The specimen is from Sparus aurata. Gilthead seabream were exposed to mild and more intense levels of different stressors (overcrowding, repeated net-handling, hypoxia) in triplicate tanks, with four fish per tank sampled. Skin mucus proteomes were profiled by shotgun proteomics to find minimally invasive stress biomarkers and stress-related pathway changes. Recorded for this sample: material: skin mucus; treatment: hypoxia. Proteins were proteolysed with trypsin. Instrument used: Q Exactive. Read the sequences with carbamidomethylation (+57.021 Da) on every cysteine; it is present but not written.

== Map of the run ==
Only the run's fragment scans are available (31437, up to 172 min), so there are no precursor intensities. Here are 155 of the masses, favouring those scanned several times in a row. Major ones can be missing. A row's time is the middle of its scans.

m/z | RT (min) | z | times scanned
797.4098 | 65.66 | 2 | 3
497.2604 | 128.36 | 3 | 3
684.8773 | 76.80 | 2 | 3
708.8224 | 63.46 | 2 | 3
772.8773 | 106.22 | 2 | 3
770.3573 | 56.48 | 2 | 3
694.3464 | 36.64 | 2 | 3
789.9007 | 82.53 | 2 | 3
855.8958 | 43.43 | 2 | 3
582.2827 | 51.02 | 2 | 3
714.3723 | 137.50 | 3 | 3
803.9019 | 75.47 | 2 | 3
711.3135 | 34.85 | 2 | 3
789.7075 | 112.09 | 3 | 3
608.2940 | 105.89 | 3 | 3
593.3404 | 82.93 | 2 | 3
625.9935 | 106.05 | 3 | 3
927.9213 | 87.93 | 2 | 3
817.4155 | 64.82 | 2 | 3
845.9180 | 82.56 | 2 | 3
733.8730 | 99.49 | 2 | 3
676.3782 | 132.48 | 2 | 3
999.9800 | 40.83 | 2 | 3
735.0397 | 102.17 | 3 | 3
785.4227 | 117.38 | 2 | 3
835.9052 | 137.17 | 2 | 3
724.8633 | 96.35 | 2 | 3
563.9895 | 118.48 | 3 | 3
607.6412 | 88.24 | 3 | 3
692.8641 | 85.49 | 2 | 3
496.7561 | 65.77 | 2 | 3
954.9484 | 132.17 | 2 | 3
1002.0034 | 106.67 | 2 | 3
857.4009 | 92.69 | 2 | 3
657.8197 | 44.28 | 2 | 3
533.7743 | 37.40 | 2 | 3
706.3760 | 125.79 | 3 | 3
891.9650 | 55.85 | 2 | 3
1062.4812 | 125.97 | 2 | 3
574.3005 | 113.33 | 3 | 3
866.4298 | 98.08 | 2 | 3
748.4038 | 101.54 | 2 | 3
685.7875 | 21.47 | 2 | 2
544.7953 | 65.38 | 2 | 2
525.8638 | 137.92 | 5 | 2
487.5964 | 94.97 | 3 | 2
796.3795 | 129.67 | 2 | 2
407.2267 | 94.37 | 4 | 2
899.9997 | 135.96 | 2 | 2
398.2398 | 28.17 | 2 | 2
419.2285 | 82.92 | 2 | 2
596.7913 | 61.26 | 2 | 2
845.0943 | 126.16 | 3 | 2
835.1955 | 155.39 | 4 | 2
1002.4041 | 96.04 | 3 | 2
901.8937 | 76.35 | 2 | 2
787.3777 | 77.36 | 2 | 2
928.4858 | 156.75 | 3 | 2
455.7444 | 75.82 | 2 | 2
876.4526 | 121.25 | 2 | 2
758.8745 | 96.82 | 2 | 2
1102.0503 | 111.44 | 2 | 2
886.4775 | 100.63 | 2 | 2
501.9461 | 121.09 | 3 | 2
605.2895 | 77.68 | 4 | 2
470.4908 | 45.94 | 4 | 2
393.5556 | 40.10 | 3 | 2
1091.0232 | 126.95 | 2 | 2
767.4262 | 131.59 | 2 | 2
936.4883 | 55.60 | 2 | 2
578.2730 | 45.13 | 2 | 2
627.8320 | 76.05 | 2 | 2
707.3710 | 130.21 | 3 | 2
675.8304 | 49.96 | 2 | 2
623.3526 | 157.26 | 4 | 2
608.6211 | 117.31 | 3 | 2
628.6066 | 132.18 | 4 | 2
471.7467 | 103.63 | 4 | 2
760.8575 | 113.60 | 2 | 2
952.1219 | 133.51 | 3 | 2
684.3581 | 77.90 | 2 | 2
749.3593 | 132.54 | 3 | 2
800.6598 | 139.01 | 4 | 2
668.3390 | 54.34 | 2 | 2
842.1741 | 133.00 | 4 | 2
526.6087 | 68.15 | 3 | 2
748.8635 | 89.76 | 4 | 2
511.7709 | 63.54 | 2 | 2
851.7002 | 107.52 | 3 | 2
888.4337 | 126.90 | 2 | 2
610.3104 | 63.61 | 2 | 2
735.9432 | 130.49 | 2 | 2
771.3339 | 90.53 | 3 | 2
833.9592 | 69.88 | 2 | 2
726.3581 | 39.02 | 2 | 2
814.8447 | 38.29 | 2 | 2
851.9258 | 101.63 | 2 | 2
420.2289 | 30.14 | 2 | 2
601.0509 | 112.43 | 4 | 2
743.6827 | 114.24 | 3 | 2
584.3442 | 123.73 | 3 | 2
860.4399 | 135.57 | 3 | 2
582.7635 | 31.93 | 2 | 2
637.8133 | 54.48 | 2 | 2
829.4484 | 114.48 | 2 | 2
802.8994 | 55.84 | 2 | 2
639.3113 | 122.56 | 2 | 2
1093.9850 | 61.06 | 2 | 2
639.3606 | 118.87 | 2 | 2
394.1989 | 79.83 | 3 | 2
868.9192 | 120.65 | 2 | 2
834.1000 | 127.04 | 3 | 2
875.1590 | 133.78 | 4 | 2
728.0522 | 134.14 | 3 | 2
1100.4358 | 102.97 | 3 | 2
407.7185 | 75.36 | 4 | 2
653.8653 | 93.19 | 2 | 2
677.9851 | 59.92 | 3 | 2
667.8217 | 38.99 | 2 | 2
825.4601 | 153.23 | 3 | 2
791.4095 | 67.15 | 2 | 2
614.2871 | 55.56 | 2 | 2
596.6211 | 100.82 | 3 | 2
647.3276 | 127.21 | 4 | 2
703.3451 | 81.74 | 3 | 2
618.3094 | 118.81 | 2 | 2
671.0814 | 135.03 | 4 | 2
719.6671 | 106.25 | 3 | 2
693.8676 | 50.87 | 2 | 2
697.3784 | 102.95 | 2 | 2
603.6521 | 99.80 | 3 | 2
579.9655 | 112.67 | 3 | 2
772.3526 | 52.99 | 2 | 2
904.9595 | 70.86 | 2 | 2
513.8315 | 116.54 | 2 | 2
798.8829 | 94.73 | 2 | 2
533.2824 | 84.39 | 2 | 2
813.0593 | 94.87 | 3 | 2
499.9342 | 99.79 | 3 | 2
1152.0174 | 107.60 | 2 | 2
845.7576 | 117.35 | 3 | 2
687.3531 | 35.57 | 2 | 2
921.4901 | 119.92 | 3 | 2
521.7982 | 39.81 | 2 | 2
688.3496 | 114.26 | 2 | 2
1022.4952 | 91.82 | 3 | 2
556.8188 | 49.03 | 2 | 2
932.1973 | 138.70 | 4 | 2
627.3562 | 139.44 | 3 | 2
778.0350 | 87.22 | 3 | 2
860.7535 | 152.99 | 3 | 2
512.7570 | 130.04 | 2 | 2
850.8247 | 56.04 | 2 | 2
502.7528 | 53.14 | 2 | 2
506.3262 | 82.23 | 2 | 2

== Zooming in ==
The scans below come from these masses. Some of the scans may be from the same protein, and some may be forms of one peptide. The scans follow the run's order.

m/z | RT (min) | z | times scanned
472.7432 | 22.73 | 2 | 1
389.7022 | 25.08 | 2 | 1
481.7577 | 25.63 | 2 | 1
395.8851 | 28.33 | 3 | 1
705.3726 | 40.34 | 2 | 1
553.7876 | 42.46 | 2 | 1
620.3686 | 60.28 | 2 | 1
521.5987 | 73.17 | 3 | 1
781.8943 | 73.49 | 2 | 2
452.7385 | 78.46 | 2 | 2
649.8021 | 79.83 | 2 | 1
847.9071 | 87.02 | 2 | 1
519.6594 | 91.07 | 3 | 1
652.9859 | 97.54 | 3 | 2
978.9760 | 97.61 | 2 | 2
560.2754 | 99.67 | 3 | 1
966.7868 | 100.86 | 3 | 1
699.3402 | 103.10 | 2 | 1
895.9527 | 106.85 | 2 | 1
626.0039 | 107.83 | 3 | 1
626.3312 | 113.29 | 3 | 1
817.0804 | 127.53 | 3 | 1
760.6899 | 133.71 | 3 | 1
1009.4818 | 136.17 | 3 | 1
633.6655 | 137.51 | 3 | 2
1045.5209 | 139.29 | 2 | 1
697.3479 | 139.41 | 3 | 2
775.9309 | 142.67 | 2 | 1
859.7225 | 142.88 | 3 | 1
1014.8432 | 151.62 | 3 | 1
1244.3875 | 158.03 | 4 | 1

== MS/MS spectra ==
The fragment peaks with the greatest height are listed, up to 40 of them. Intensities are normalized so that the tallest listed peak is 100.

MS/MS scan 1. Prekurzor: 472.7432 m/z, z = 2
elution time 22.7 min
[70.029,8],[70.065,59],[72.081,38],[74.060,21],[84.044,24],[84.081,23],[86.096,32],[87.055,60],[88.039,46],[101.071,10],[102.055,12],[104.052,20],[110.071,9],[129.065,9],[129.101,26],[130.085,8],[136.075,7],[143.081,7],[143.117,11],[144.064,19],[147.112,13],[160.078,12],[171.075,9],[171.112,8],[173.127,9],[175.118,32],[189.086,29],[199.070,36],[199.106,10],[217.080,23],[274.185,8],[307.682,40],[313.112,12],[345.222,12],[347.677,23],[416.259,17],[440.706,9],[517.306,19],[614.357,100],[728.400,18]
Hits:
1. DTNPTAAVR [almost certain]
From: Hexokinase-2 (hk2, A0A671Y8X4)
Assignments:
- 70.065: imm(P)
- 72.081: imm(V)
- 74.060: imm(T)
- 87.055: imm(N)
- 88.039: a1
- 143.081: int AA
- 143.117: int AV-CO
- 171.112: int AV
- 175.118: y1
- 189.086: a2
- 199.070: b2-H2O
- 199.106: int PT
- 217.080: b2
- 274.185: y2
- 307.682: y6++
- 313.112: b3-H2O
- 345.222: y3
- 416.259: y4
- 517.306: y5
- 614.357: y6
- 728.400: y7

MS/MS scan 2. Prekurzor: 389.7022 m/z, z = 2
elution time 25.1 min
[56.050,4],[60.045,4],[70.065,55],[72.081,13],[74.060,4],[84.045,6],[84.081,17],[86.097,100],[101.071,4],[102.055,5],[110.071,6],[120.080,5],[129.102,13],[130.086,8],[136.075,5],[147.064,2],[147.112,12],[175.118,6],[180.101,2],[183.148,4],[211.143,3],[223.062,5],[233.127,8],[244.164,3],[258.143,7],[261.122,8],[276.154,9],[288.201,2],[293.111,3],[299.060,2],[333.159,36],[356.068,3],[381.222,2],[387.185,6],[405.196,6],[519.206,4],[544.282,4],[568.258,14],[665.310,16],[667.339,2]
Hits:
1. KSSAEEK [about even]
From: AT-rich interaction domain 5B (arid5b, A0A671YBQ8), if the peptide is right
Assignments:
- 60.045: imm(S)
- 84.045: imm(E-H2O)
- 84.081: imm(K-NH3)
- 102.055: imm(E)
- 129.102: y1-H2O
- 130.086: y1-NH3
- 147.112: y1
- 258.143: y2-H2O
- 276.154: y2
- 387.185: y3-H2O
- 405.196: y3

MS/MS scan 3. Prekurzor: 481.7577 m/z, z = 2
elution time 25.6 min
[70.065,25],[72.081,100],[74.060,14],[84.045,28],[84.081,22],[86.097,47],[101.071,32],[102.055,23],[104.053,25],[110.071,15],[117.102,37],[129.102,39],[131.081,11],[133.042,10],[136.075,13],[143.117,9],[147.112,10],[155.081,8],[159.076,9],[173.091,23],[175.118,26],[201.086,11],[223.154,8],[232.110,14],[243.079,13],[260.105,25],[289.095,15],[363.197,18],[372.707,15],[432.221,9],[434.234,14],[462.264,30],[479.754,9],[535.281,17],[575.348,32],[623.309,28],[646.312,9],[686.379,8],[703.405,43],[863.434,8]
Hits:
1. VCQIVSTR [almost certain]
From: Hexokinase-2 (hk2, A0A671Y8X4)
Assignments:
- 72.081: imm(V)
- 74.060: imm(T)
- 84.045: imm(Q-NH3)
- 86.097: imm(L/I)
- 101.071: imm(Q)
- 133.042: imm(C(cam))
- 175.118: y1
- 232.110: a2
- 260.105: b2
- 289.095: int CQ
- 363.197: y3
- 432.221: y7++
- 462.264: y4
- 575.348: y5
- 686.379: y6-NH3
- 703.405: y6
- 863.434: y7

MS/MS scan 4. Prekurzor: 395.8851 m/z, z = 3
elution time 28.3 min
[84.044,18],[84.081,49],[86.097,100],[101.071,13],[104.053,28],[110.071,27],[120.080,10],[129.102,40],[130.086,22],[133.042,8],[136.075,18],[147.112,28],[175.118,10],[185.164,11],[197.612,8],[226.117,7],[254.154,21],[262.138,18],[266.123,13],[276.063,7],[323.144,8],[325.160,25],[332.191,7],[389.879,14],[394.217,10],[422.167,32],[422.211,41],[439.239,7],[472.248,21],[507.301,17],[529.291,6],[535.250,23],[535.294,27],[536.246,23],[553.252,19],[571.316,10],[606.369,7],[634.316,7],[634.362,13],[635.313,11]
Hits:
1. QGRPIVICDK [almost certain]
From: glutamine--fructose-6-phosphate transaminase (isomerizing) (GFPT1, A0A671UJ77)
Assignments:
- 84.044: imm(Q-NH3)
- 84.081: imm(K-NH3)
- 86.097: imm(L/I)
- 101.071: a1
- 129.102: y1-H2O
- 130.086: y1-NH3
- 133.042: imm(C(cam))
- 147.112: y1
- 262.138: y2
- 276.063: int CD
- 325.160: b3-NH3
- 389.879: prec-H2O+++
- 422.167: y3
- 422.211: b4-NH3
- 439.239: b4
- 529.291: y9++
- 535.250: y4
- 535.294: b5-NH3
- 634.316: y5
- 634.362: b6-NH3

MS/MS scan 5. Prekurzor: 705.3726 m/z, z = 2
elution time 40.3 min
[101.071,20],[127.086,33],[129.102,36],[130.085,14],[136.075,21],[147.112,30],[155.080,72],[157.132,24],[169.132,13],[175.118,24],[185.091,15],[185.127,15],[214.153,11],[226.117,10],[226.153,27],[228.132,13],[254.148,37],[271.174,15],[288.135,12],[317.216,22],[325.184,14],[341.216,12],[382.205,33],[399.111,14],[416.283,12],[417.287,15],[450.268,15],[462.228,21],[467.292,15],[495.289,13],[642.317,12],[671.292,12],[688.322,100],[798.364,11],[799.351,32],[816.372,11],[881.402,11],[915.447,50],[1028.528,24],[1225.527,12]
Hits:
1. GPVQIVQPESNNK [almost certain]
From: Splicing factor 3A subunit 1 (SF3A1, A0A671UT06)
Assignments:
- 101.071: imm(Q)
- 127.086: a2
- 129.102: y1-H2O
- 130.085: y1-NH3
- 147.112: y1
- 155.080: b2
- 226.117: int QP
- 226.153: a3
- 228.132: int VQ
- 254.148: b3
- 325.184: int PVQ
- 341.216: int VQI
- 382.205: b4
- 462.228: y4
- 467.292: a5
- 495.289: b5
- 671.292: y6-NH3
- 688.322: y6
- 798.364: y7-H2O
- 799.351: y7-NH3
- 816.372: y7
- 915.447: y8
- 1028.528: y9

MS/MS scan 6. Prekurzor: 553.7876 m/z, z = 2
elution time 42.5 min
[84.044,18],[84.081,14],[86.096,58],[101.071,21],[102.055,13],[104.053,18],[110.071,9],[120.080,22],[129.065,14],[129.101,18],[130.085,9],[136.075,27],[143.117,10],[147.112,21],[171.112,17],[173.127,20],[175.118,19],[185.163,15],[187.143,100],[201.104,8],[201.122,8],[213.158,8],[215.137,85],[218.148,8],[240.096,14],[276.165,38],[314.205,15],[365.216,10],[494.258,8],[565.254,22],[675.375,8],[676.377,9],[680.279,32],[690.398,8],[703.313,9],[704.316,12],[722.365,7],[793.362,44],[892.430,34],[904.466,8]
Hits:
1. TLVSQGESSAK [about even]
2. LTVEAM(+15.99)EGIK [less likely]
Another sequence also explains some of the peaks.
Assignments for the first candidate:
- 84.044: imm(E-H2O)
- 84.081: imm(K-NH3)
- 86.096: imm(L/I)
- 101.071: imm(Q)
- 102.055: imm(E)
- 129.101: y1-H2O
- 130.085: y1-NH3
- 147.112: y1
- 185.163: int LV-CO
- 187.143: a2
- 201.122: y2-NH3
- 213.158: int LV
- 215.137: b2
- 218.148: y2
- 314.205: b3
- 494.258: y10-H2O++
- 793.362: y8
- 892.430: y9

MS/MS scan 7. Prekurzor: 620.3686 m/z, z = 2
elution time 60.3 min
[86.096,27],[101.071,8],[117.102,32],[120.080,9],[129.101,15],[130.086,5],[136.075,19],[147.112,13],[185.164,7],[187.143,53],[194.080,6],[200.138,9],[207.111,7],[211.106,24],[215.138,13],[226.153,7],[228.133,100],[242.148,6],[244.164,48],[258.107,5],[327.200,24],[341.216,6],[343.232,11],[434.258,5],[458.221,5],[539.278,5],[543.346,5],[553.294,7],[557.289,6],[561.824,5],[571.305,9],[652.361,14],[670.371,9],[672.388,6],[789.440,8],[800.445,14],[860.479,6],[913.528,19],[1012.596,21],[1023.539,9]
Hits:
1. VQVIQETVVPK [almost certain]
From: Splicing factor 3A subunit 1 (SF3A1, A0A671UT06)
Assignments:
- 86.096: imm(L/I)
- 101.071: imm(Q)
- 129.101: y1-H2O
- 130.086: y1-NH3
- 147.112: y1
- 200.138: a2
- 211.106: b2-NH3
- 226.153: y2-H2O
- 228.133: b2
- 242.148: int IQ
- 244.164: y2
- 258.107: int QE
- 327.200: b3
- 341.216: int QVI
- 343.232: y3
- 458.221: int QETV
- 543.346: y5
- 561.824: y10-H2O++
- 672.388: y6
- 800.445: y7
- 913.528: y8
- 1012.596: y9
Likely also present: TIYAGNALSTVK (2+, m/z 619.34): b2 215.138, y4 434.258, y8 789.440, y9 860.479, y10 1023.539

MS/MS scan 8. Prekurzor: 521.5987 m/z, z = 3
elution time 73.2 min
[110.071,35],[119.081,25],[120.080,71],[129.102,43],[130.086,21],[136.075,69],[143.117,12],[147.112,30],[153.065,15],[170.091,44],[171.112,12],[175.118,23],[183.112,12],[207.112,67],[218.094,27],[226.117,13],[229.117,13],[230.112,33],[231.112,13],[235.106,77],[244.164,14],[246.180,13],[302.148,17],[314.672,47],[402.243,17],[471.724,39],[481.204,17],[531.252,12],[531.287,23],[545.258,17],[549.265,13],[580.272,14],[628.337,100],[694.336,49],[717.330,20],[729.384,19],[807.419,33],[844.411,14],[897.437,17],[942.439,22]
Hits:
1. TQFTAVADTPENLR [almost certain]
From: LIM and SH3 domain protein 1 (LASP1, A0A671W8L0)
Assignments:
- 120.080: imm(F)
- 175.118: y1
- 230.112: b2
- 314.672: y5++
- 402.243: y3
- 531.252: b5-H2O
- 531.287: y4
- 549.265: b5
- 628.337: y5
- 729.384: y6
- 844.411: y7
- 897.437: y8-H2O
Likely also present: NMLDFPQHVSSCK (3+, m/z 521.57): y1 147.112, y4 481.204, y5 580.272, y6 717.330, y8 942.439

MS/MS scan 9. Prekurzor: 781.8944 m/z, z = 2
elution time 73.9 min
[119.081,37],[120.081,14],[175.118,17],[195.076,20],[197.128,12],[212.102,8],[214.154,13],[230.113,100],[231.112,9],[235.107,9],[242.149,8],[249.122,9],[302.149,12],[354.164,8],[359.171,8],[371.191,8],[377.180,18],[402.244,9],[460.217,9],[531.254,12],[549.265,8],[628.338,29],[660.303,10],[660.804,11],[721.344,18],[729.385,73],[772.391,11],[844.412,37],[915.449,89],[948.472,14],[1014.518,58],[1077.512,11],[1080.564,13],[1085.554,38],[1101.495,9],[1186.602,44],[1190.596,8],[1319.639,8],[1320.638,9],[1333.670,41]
Same neutral mass as scan 8, in a different charge state. Recurring here: that scan's b2, b5, y1, y3, y5, y6 and y7.
Hits:
1. TQFTAVADTPENLR [almost certain]
From: LIM and SH3 domain protein 1 (LASP1, A0A671W8L0)
Assignments:
- 120.081: imm(F)
- 175.118: y1
- 212.102: b2-H2O
- 230.113: b2
- 231.112: int FT-H2O
- 242.149: int AVA
- 249.122: int FT
- 359.171: b3-H2O
- 377.180: b3
- 402.244: y3
- 460.217: b4-H2O
- 531.254: b5-H2O
- 549.265: b5
- 628.338: y5
- 729.385: y6
- 844.412: y7
- 915.449: y8
- 1014.518: y9
- 1085.554: y10
- 1186.602: y11
- 1333.670: y12

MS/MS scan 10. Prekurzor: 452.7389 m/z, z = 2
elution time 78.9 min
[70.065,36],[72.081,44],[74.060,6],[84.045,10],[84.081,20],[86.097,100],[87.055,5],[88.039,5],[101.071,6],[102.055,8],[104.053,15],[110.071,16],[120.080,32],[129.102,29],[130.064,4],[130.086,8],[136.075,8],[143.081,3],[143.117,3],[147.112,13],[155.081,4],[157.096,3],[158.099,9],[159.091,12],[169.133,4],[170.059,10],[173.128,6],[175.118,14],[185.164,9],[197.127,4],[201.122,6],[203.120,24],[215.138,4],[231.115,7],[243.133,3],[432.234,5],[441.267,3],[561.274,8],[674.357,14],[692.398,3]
Hits:
1. MVIEWAR [highly likely]
From: Beta-hexosaminidase (HEXB, A0A671W3X0)
Assignments:
- 72.081: imm(V)
- 84.045: imm(E-H2O)
- 86.097: imm(L/I)
- 102.055: imm(E)
- 104.053: imm(M)
- 159.091: imm(W)
- 175.118: y1
- 203.120: a2
- 215.138: int IE-CO
- 231.115: b2
- 243.133: int IE
- 432.234: y3
- 561.274: y4
- 674.357: y5

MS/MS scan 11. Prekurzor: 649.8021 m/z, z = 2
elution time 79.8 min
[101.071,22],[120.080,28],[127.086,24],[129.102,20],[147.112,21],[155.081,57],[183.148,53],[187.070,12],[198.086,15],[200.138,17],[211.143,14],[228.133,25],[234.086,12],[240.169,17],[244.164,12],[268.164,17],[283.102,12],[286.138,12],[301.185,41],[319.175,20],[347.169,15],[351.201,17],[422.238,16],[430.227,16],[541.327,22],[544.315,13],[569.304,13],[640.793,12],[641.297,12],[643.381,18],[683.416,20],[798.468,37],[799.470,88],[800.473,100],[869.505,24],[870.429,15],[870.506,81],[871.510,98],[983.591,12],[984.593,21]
Hits:
1. QDGQSDVFAGFK [highly likely]
From: Cystathionine gamma-lyase (CTH, A0A671Z3I2)
Assignments:
- 101.071: a1
- 120.080: imm(F)
- 129.102: y1-H2O
- 147.112: y1
- 283.102: b3-H2O
- 351.201: y3
- 422.238: y4
- 569.304: y5
- 640.793: prec-H2O++
- 641.297: prec-H2O++ iso1
- 870.429: y8

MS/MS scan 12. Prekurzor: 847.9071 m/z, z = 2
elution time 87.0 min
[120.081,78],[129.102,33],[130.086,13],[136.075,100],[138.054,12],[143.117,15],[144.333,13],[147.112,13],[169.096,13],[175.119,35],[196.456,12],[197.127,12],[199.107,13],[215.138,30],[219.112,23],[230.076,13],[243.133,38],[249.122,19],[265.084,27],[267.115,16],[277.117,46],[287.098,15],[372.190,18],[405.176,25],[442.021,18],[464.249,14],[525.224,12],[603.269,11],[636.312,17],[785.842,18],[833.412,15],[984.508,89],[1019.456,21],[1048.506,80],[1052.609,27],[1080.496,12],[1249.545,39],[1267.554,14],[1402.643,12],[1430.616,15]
Hits:
1. EIFEQPESVVNTM(+15.99)R [highly likely]
From: glutamine--fructose-6-phosphate transaminase (isomerizing) (GFPT1, A0A671UJ77)
Assignments:
- 120.081: imm(F)
- 175.119: y1
- 215.138: a2
- 243.133: b2
- 372.190: b3-H2O
- 405.176: int FEQ
- 636.312: y5
- 984.508: y9-CH4SO
- 1048.506: y9

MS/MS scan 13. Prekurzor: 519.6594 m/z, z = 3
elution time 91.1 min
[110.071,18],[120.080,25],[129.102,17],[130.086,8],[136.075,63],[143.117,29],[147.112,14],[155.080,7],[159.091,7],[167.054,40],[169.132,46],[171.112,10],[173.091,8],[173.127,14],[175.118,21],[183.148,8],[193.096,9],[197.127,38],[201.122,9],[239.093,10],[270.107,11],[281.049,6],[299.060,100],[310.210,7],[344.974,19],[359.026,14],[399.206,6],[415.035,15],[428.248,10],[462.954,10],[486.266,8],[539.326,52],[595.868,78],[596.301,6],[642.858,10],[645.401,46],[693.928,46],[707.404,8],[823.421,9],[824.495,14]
Hits:
1. AVPVLPRPPVASVVR [highly likely]
From: Splicing factor 3A subunit 1 (SF3A1, A0A671UT06)
Assignments:
- 143.117: a2
- 171.112: b2
- 175.118: y1
- 310.210: int PVL
- 462.954: y13+++
- 539.326: y10++
- 595.868: y11++
- 645.401: y12++
- 693.928: y13++
- 824.495: y8

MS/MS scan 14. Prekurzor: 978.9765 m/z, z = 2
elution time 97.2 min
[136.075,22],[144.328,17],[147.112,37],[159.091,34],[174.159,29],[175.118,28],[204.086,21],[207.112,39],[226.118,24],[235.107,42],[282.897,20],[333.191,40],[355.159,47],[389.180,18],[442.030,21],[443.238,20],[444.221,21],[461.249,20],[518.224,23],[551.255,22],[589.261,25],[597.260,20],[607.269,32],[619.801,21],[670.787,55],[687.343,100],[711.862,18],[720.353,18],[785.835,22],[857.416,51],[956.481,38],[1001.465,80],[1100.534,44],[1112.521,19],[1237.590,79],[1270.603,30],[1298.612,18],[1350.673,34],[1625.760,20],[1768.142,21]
Hits:
1. SFATEAIHVGQEPEQWK [almost certain]
From: Cystathionine gamma-lyase (CTH, A0A671Z3I2)
Assignments:
- 147.112: y1
- 159.091: imm(W)
- 207.112: a2
- 235.107: b2
- 333.191: y2
- 355.159: int QEP
- 389.180: b4-H2O
- 443.238: y3-H2O
- 444.221: y3-NH3
- 461.249: y3
- 518.224: b5-H2O
- 589.261: b6-H2O
- 607.269: b6
- 687.343: y5
- 720.353: b7
- 857.416: b8
- 956.481: b9
- 1001.465: y8
- 1100.534: y9
- 1237.590: y10
- 1270.603: b12
- 1350.673: y11

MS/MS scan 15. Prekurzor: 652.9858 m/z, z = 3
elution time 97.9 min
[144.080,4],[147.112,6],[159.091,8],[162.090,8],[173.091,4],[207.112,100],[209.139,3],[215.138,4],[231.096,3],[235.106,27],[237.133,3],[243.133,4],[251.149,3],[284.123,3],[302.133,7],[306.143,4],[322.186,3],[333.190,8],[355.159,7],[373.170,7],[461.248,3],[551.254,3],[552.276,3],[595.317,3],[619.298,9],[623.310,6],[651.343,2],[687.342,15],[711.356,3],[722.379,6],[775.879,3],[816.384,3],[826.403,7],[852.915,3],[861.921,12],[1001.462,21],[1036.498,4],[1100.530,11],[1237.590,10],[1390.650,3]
The same neutral mass as scan 14, in a different charge state. Shared peaks include scan 14's b2, y1, y2, y3, y5, y8, y9 and y10.
Hits:
1. SFATEAIHVGQEPEQWK [almost certain]
From: Cystathionine gamma-lyase (CTH, A0A671Z3I2)
Assignments:
- 147.112: y1
- 159.091: imm(W)
- 173.091: int AT
- 207.112: a2
- 209.139: int HV-CO
- 231.096: int TE
- 235.106: b2
- 237.133: int HV
- 251.149: int IH
- 284.123: int ATE-H2O
- 302.133: int ATE
- 306.143: b3
- 322.186: int AIH
- 333.190: y2
- 355.159: int QEP
- 373.170: int ATEA
- 461.248: y3
- 619.298: y10++
- 687.342: y5
- 711.356: y12++
- 775.879: y13++
- 816.384: y6
- 826.403: y14++
- 852.915: y15-H2O++
- 861.921: y15++
- 1001.462: y8
- 1100.530: y9
- 1237.590: y10

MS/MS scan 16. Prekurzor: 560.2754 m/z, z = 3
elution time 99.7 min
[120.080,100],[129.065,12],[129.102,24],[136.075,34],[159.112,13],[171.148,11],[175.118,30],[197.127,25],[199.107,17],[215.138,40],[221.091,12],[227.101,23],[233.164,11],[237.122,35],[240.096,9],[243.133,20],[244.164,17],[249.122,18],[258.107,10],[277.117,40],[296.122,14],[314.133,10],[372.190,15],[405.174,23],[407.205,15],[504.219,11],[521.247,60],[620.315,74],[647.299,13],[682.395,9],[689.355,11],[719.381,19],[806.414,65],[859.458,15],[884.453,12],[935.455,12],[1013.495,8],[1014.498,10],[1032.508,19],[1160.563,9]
Relative to scan 12, the neutral mass is about 16.00 Da lighter. The peaks in common include that scan's b2 and y1. Shifted by that mass: scan 12's y5 to 620.315, y9 to 1032.508.
Hits:
1. EIFEQPESVVNTMR [almost certain]
From: glutamine--fructose-6-phosphate transaminase (isomerizing) (GFPT1, A0A671UJ77)
Assignments:
- 120.080: imm(F)
- 175.118: y1
- 199.107: int PE-CO
- 215.138: a2
- 227.101: int PE
- 240.096: int EQ-H2O
- 243.133: b2
- 249.122: int FE-CO
- 258.107: int EQ
- 277.117: int FE
- 296.122: int PES-H2O
- 314.133: int PES
- 372.190: b3-H2O
- 405.174: int FEQ
- 407.205: y3
- 504.219: y4-NH3
- 521.247: y4
- 620.315: y5
- 647.299: b5
- 719.381: y6
- 806.414: y7
- 935.455: y8
- 1014.498: y9-H2O
- 1032.508: y9
- 1160.563: y10

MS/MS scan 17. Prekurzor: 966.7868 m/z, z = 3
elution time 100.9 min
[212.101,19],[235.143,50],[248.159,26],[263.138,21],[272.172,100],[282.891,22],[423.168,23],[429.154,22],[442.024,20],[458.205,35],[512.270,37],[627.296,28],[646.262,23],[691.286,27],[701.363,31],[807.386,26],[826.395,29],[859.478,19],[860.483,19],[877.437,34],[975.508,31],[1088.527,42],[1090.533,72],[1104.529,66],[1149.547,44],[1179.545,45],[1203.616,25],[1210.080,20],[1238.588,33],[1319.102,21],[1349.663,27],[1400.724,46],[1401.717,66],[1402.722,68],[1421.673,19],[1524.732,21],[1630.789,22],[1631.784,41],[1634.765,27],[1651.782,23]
Hits: none found

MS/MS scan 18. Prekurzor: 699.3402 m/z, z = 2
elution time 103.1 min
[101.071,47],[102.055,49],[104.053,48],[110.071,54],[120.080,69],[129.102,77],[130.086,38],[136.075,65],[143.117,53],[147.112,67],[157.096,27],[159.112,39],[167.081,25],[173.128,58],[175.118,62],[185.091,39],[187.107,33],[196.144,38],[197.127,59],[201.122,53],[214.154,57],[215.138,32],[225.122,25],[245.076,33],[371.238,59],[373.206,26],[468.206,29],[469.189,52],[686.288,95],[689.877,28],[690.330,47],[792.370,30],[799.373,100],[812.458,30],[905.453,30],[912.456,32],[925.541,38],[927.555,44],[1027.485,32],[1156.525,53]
Hits:
1. QLEDILSTYCR [almost certain]
From: Taxilin alpha (TXLNA, A0A671TEY3)
Assignments:
- 101.071: a1
- 102.055: imm(E)
- 136.075: imm(Y)
- 175.118: y1
- 214.154: a2
- 225.122: b2-NH3
- 468.206: b4-H2O
- 469.189: b4-NH3
- 686.288: y5
- 690.330: prec-H2O++
- 799.373: y6
- 912.456: y7
- 1027.485: y8
- 1156.525: y9

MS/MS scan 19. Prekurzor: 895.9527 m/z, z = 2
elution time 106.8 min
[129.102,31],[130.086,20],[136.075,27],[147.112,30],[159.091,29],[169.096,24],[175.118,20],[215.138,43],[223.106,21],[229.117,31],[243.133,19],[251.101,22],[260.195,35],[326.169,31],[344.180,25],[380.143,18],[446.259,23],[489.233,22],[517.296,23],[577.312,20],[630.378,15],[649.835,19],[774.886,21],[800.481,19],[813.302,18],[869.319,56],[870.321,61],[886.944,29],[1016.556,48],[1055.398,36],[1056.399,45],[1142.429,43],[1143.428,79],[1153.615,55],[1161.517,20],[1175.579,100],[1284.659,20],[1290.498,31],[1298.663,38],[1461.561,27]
Hits:
1. EITYMHSEGILAGELK [almost certain]
From: glutamine--fructose-6-phosphate transaminase (isomerizing) (GFPT1, A0A671UJ77)
Assignments:
- 129.102: y1-H2O
- 130.086: y1-NH3
- 136.075: imm(Y)
- 147.112: y1
- 215.138: a2
- 243.133: b2
- 260.195: y2
- 326.169: b3-H2O
- 344.180: b3
- 446.259: y4
- 489.233: b4-H2O
- 517.296: y5
- 577.312: y11++
- 630.378: y6
- 774.886: y14++
- 800.481: y8
- 886.944: prec-H2O++
- 1016.556: y10
- 1153.615: y11
- 1161.517: b10
- 1284.659: y12

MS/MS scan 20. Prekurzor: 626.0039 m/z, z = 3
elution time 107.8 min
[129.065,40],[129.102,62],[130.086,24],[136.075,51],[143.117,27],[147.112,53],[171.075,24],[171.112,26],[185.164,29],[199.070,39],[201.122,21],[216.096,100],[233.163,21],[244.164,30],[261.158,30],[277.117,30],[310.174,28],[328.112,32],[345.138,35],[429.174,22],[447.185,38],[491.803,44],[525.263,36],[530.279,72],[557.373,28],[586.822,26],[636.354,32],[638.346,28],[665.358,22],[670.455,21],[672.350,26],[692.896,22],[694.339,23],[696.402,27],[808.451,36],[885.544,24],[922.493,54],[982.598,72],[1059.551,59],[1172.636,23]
Hits:
1. TNEFIVIHNGIITNYK [almost certain]
From: glutamine--fructose-6-phosphate transaminase (isomerizing) (GFPT1, A0A671UJ77)
Assignments:
- 129.102: y1-H2O
- 130.086: y1-NH3
- 136.075: imm(Y)
- 143.117: int GI-CO
- 147.112: y1
- 171.112: int GI
- 199.070: b2-NH3
- 216.096: b2
- 233.163: int FI-CO
- 261.158: int FI
- 277.117: int EF
- 310.174: y2
- 328.112: b3-NH3
- 345.138: b3
- 525.263: y4
- 530.279: y9++
- 586.822: y10++
- 636.354: y11++
- 638.346: y5
- 692.896: y12++
- 808.451: y7
- 922.493: y8
- 1059.551: y9
- 1172.636: y10

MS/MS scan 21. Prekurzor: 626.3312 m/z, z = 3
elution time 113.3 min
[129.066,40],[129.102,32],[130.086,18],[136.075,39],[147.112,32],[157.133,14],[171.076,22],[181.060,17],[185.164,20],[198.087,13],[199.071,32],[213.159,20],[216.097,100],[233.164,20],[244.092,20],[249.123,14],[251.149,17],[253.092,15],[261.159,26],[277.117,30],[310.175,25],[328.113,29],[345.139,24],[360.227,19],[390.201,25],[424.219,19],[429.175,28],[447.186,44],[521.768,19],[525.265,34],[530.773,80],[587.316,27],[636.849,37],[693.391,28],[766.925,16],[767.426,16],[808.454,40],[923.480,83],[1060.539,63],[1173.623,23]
Against scan 20, the neutral mass is about 0.98 Da heavier. Recurring here: scan 20's b2, b3, y1, y2, y4 and y7. Moved by the same mass, divided by the ion's charge: scan 20's y8 to 923.480, y9 to 1060.539, y9++ to 530.773, y10 to 1173.623, y10++ to 587.316.
Hits:
1. TNEFIVIHN(+0.98)GIITNYK [almost certain]
From: glutamine--fructose-6-phosphate transaminase (isomerizing) (GFPT1, A0A671UJ77)
Assignments:
- 129.102: y1-H2O
- 130.086: y1-NH3
- 136.075: imm(Y)
- 147.112: y1
- 185.164: int IV-CO
- 198.087: b2-H2O
- 199.071: b2-NH3
- 213.159: int IV
- 216.097: b2
- 233.164: int FI-CO
- 244.092: int NE
- 249.123: int EF-CO
- 251.149: int IH
- 253.092: int HN(+0.98)
- 261.159: int FI
- 277.117: int EF
- 310.175: y2
- 328.113: b3-NH3
- 345.139: b3
- 360.227: int FIV
- 390.201: int EFI
- 424.219: y3
- 521.768: y9-H2O++
- 525.265: y4
- 530.773: y9++
- 587.316: y10++
- 636.849: y11++
- 693.391: y12++
- 766.925: y13++
- 767.426: y13++ iso1
- 808.454: y7
- 923.480: y8
- 1060.539: y9
- 1173.623: y10

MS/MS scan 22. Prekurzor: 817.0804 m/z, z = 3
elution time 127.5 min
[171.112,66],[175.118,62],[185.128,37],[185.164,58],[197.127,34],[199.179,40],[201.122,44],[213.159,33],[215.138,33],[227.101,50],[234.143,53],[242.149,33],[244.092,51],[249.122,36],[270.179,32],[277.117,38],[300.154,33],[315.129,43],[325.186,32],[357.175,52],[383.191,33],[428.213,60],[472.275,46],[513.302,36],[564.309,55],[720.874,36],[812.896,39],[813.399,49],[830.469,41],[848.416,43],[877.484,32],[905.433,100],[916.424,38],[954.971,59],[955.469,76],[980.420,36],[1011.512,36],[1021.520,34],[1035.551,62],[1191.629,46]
Hits:
1. LGADALVNAANEDLDHGGGVAAALSK [highly likely]
From: Poly [ADP-ribose] polymerase (A0A671UH22)
Assignments:
- 171.112: b2
- 201.122: y4-NH3++
- 234.143: y2
- 242.149: b3
- 244.092: int GAD
- 300.154: int DAL
- 315.129: int ANE
- 357.175: b4
- 428.213: b5
- 472.275: y5-NH3
- 812.896: y17++
- 813.399: y17++ iso1
- 830.469: y10
- 848.416: y18++
- 905.433: y19++
- 954.971: y20++
- 955.469: y20++ iso1
- 1011.512: y21++

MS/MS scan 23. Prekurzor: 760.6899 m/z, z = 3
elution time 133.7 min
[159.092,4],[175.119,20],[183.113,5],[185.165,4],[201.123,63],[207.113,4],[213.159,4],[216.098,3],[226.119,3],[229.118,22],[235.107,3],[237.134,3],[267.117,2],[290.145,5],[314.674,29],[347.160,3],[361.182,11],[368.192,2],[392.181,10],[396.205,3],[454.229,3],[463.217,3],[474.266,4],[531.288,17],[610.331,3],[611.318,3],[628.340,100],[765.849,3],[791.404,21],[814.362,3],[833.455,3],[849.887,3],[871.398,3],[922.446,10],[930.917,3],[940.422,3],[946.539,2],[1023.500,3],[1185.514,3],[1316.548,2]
Hits:
1. HVYDELGGNPSSTSAATCTRR as its M+1 isotope [highly likely]
From: AT-rich interaction domain 5B (arid5b, A0A671YBQ8)
Assignments:
- 175.119: y1
- 237.134: b2
- 814.362: b7
- 871.398: b8
- 922.446: y8
- 940.422: y18++
- 1023.500: y9

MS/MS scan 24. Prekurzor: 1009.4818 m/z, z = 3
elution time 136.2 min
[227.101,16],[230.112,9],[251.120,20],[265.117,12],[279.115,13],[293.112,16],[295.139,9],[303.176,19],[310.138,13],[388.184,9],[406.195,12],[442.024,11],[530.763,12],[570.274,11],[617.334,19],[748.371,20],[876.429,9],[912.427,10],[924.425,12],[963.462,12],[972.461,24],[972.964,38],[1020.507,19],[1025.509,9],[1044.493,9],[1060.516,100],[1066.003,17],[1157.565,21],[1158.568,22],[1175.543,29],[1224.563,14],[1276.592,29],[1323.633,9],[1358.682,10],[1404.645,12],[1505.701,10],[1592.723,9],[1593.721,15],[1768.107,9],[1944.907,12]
Hits: not identified

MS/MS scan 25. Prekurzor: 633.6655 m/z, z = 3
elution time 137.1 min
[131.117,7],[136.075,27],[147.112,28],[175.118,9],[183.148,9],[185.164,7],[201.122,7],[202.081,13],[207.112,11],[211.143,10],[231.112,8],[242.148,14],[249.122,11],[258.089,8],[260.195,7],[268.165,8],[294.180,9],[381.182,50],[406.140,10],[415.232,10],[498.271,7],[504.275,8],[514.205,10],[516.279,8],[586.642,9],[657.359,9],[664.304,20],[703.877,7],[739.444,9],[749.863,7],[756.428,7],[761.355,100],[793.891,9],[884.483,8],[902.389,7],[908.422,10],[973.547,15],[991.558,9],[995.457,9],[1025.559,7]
Hits:
1. KLPLGFTFSFPCQQTK [highly likely]
From: Hexokinase-2 (hk2, A0A671Y8X4)
Assignments:
- 147.112: y1
- 183.148: int LP-CO
- 211.143: int LP
- 231.112: int FT-H2O
- 249.122: int FT
- 258.089: int PC
- 268.165: int PLG
- 381.182: y6++
- 415.232: int PLGF
- 504.275: y4
- 514.205: int PCQQ
- 516.279: int PLGFT
- 664.304: y5
- 739.444: b7-H2O
- 761.355: y6
- 908.422: y7
- 973.547: b9-H2O
- 991.558: b9
- 995.457: y8

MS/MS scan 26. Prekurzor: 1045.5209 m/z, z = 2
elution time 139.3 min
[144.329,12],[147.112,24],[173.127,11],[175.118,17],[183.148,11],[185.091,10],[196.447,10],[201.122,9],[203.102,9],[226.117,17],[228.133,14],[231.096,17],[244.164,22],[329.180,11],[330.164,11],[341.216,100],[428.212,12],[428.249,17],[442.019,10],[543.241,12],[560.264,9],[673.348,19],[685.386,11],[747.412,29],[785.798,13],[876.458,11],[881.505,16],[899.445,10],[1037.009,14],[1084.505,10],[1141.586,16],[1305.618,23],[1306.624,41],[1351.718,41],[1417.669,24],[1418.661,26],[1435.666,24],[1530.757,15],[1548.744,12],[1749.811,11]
Hits:
1. TDTNKIEEFLEDNLSPPK [highly likely]
From: Chloride intracellular channel protein (CLIC1, A0A671WYM6)
Assignments:
- 147.112: y1
- 173.127: int LS-CO
- 185.091: int SP
- 201.122: int LS
- 228.133: int NL
- 244.164: y2
- 341.216: y3
- 428.249: y4
- 543.241: b5-NH3
- 560.264: b5
- 673.348: b6
- 899.445: y8
- 1037.009: prec-NH3++
- 1141.586: y10-H2O
- 1417.669: y12
- 1418.661: y12 iso1
- 1530.757: y13
- 1749.811: b15

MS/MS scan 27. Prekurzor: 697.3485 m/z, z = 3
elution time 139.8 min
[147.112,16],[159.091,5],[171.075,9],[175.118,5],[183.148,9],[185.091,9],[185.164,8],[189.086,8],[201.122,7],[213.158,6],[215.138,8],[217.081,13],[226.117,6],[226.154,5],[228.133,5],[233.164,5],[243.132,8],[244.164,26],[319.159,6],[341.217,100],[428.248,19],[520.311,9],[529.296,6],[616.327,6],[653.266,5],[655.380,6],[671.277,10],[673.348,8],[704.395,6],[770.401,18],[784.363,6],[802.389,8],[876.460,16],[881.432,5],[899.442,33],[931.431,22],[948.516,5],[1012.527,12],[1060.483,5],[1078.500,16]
Same neutral mass as scan 26, in a different charge state and at about the same time. Shared peaks include that scan's b6, y1, y2, y3, y4 and y8.
Hits:
1. TDTNKIEEFLEDNLSPPK [almost certain]
From: Chloride intracellular channel protein (CLIC1, A0A671WYM6)
Assignments:
- 147.112: y1
- 185.091: int SP
- 189.086: a2
- 201.122: int LS
- 215.138: int IE-CO
- 217.081: b2
- 226.154: y2-H2O
- 228.133: int NL
- 243.132: int IE
- 244.164: y2
- 341.217: y3
- 428.248: y4
- 655.380: y6
- 673.348: b6
- 770.401: y7
- 802.389: b7
- 881.432: y8-H2O
- 899.442: y8
- 931.431: b8
- 1012.527: y9
- 1060.483: b9-H2O
- 1078.500: b9

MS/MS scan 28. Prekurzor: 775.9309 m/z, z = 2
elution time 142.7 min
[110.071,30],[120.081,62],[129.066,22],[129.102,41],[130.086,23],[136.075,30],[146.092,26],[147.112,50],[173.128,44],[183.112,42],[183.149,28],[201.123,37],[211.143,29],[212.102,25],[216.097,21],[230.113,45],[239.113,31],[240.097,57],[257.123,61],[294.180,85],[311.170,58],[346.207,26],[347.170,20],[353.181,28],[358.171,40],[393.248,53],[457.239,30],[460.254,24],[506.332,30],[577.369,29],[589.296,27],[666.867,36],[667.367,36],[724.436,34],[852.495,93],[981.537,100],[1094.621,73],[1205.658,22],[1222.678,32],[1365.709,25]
Hits:
1. VTQQLEGAFALVFK [almost certain]
From: glutamine--fructose-6-phosphate transaminase (isomerizing) (GFPT1, A0A671UJ77)
Assignments:
- 120.081: imm(F)
- 129.066: int GA
- 129.102: y1-H2O
- 130.086: y1-NH3
- 147.112: y1
- 173.128: a2
- 183.112: b2-H2O
- 201.123: b2
- 212.102: int TQ-H2O
- 230.113: int TQ
- 257.123: int QQ
- 294.180: y2
- 311.170: b3-H2O
- 347.170: int GAFA
- 358.171: int TQQ
- 393.248: y3
- 457.239: b4
- 506.332: y4
- 577.369: y5
- 666.867: y12-H2O++
- 667.367: y12-H2O++ iso1
- 724.436: y6
- 852.495: y8
- 981.537: y9
- 1094.621: y10
- 1205.658: y11-NH3
- 1222.678: y11

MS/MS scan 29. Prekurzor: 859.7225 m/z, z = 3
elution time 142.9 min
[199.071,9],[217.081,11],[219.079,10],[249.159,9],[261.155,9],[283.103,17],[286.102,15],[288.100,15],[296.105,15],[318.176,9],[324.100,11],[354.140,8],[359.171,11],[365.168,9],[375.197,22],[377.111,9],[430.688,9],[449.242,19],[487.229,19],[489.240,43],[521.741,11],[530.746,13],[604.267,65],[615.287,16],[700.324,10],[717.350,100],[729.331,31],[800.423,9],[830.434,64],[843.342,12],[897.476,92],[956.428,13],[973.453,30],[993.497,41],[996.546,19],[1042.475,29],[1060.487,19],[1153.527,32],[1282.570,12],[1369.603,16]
Hits: not identified

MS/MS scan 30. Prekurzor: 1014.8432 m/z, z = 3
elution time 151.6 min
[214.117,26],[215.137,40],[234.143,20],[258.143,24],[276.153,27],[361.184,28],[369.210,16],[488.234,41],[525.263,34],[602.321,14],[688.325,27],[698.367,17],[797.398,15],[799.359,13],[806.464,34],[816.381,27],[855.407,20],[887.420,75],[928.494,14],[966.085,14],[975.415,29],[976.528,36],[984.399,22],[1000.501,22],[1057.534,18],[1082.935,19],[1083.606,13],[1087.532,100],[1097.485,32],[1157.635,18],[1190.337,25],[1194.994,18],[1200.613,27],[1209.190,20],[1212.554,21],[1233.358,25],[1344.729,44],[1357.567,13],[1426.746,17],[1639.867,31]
Hits:
1. TLESSPSLLEAEDIEDLISLAQYYQSK [highly likely]
From: TBC1 domain family member 23 (TBC1D23, A0A671W6L2)
Assignments:
- 215.137: b2
- 234.143: y2
- 525.263: y4
- 688.325: y5
- 797.398: b8-H2O
- 799.359: y6-NH3
- 816.381: y6
- 887.420: y7
- 928.494: b9
- 1000.501: y8
- 1057.534: b10
- 1087.532: y9
- 1200.613: y10

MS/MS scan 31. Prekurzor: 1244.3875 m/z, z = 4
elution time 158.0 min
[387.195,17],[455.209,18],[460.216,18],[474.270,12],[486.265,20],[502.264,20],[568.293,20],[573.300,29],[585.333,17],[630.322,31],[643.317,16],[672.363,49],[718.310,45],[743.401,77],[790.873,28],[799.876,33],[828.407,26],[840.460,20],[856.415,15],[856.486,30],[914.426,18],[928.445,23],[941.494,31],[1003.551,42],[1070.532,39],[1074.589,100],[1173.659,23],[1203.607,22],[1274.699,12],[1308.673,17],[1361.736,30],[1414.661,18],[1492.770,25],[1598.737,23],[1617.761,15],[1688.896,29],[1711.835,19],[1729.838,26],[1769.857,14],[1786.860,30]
Hits: no confident match

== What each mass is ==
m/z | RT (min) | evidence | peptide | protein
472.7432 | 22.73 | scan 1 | DTNPTAAVR | hk2
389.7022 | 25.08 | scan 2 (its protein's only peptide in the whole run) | KSSAEEK (uncertain) | arid5b, if the peptide is right (rests on one peptide)
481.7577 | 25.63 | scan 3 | VCQIVSTR | hk2
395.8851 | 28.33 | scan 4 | QGRPIVICDK | GFPT1
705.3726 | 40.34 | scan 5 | GPVQIVQPESNNK | SF3A1
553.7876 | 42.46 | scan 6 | TLVSQGESSAK (only a guess) | -
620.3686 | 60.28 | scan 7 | VQVIQETVVPK | SF3A1
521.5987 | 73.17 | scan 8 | TQFTAVADTPENLR | LASP1
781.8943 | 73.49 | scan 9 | TQFTAVADTPENLR | LASP1
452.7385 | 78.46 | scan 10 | MVIEWAR | HEXB
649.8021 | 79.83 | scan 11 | QDGQSDVFAGFK | CTH
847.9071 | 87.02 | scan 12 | EIFEQPESVVNTM(+15.99)R | GFPT1
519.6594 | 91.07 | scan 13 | AVPVLPRPPVASVVR | SF3A1
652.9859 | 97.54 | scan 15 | SFATEAIHVGQEPEQWK | CTH
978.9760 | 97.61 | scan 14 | SFATEAIHVGQEPEQWK | CTH
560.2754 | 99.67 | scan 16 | EIFEQPESVVNTMR | GFPT1
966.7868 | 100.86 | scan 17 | not assigned | -
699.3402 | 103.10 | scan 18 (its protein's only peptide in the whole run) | QLEDILSTYCR | TXLNA (rests on one peptide)
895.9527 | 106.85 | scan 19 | EITYMHSEGILAGELK | GFPT1
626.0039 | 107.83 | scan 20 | TNEFIVIHNGIITNYK | GFPT1
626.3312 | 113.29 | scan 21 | TNEFIVIHN(+0.98)GIITNYK | GFPT1
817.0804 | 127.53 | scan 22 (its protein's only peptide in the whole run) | LGADALVNAANEDLDHGGGVAAALSK | Poly [ADP-ribose] polymerase (A0A671UH22) (rests on one peptide)
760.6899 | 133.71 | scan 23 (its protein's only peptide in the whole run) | HVYDELGGNPSSTSAATCTRR as its M+1 isotope | arid5b (rests on one peptide)
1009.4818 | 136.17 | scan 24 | not assigned | -
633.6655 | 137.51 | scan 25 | KLPLGFTFSFPCQQTK | hk2
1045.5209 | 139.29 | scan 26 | TDTNKIEEFLEDNLSPPK | CLIC1
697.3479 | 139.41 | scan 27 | TDTNKIEEFLEDNLSPPK | CLIC1
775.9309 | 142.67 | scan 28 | VTQQLEGAFALVFK | GFPT1
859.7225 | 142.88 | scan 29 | not assigned | -
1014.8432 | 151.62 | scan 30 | TLESSPSLLEAEDIEDLISLAQYYQSK | TBC1D23
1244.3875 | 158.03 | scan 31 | not assigned | -

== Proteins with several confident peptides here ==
- Scans 1, 3 and 25: 3 peptides of Hexokinase-2 (hk2, A0A671Y8X4). These scans cover residues 54-62, 147-162 and 376-383 of its 920 residues.
- Scans 4, 12, 16, 19, 20, 21 and 28: 5 peptides of glutamine--fructose-6-phosphate transaminase (isomerizing) (GFPT1, A0A671UJ77). These scans cover residues 115-130, 177-190, 329-342, 562-577 and 614-623 of its 682 residues.
- Scans 5, 7 and 13: 3 peptides of Splicing factor 3A subunit 1 (SF3A1, A0A671UT06). These scans cover residues 4-16, 122-132 and 583-597 of its 783 residues.
- Scans 11, 14 and 15: 2 peptides of Cystathionine gamma-lyase (CTH, A0A671Z3I2). These scans cover residues 7-18 and 23-39 of its 461 residues.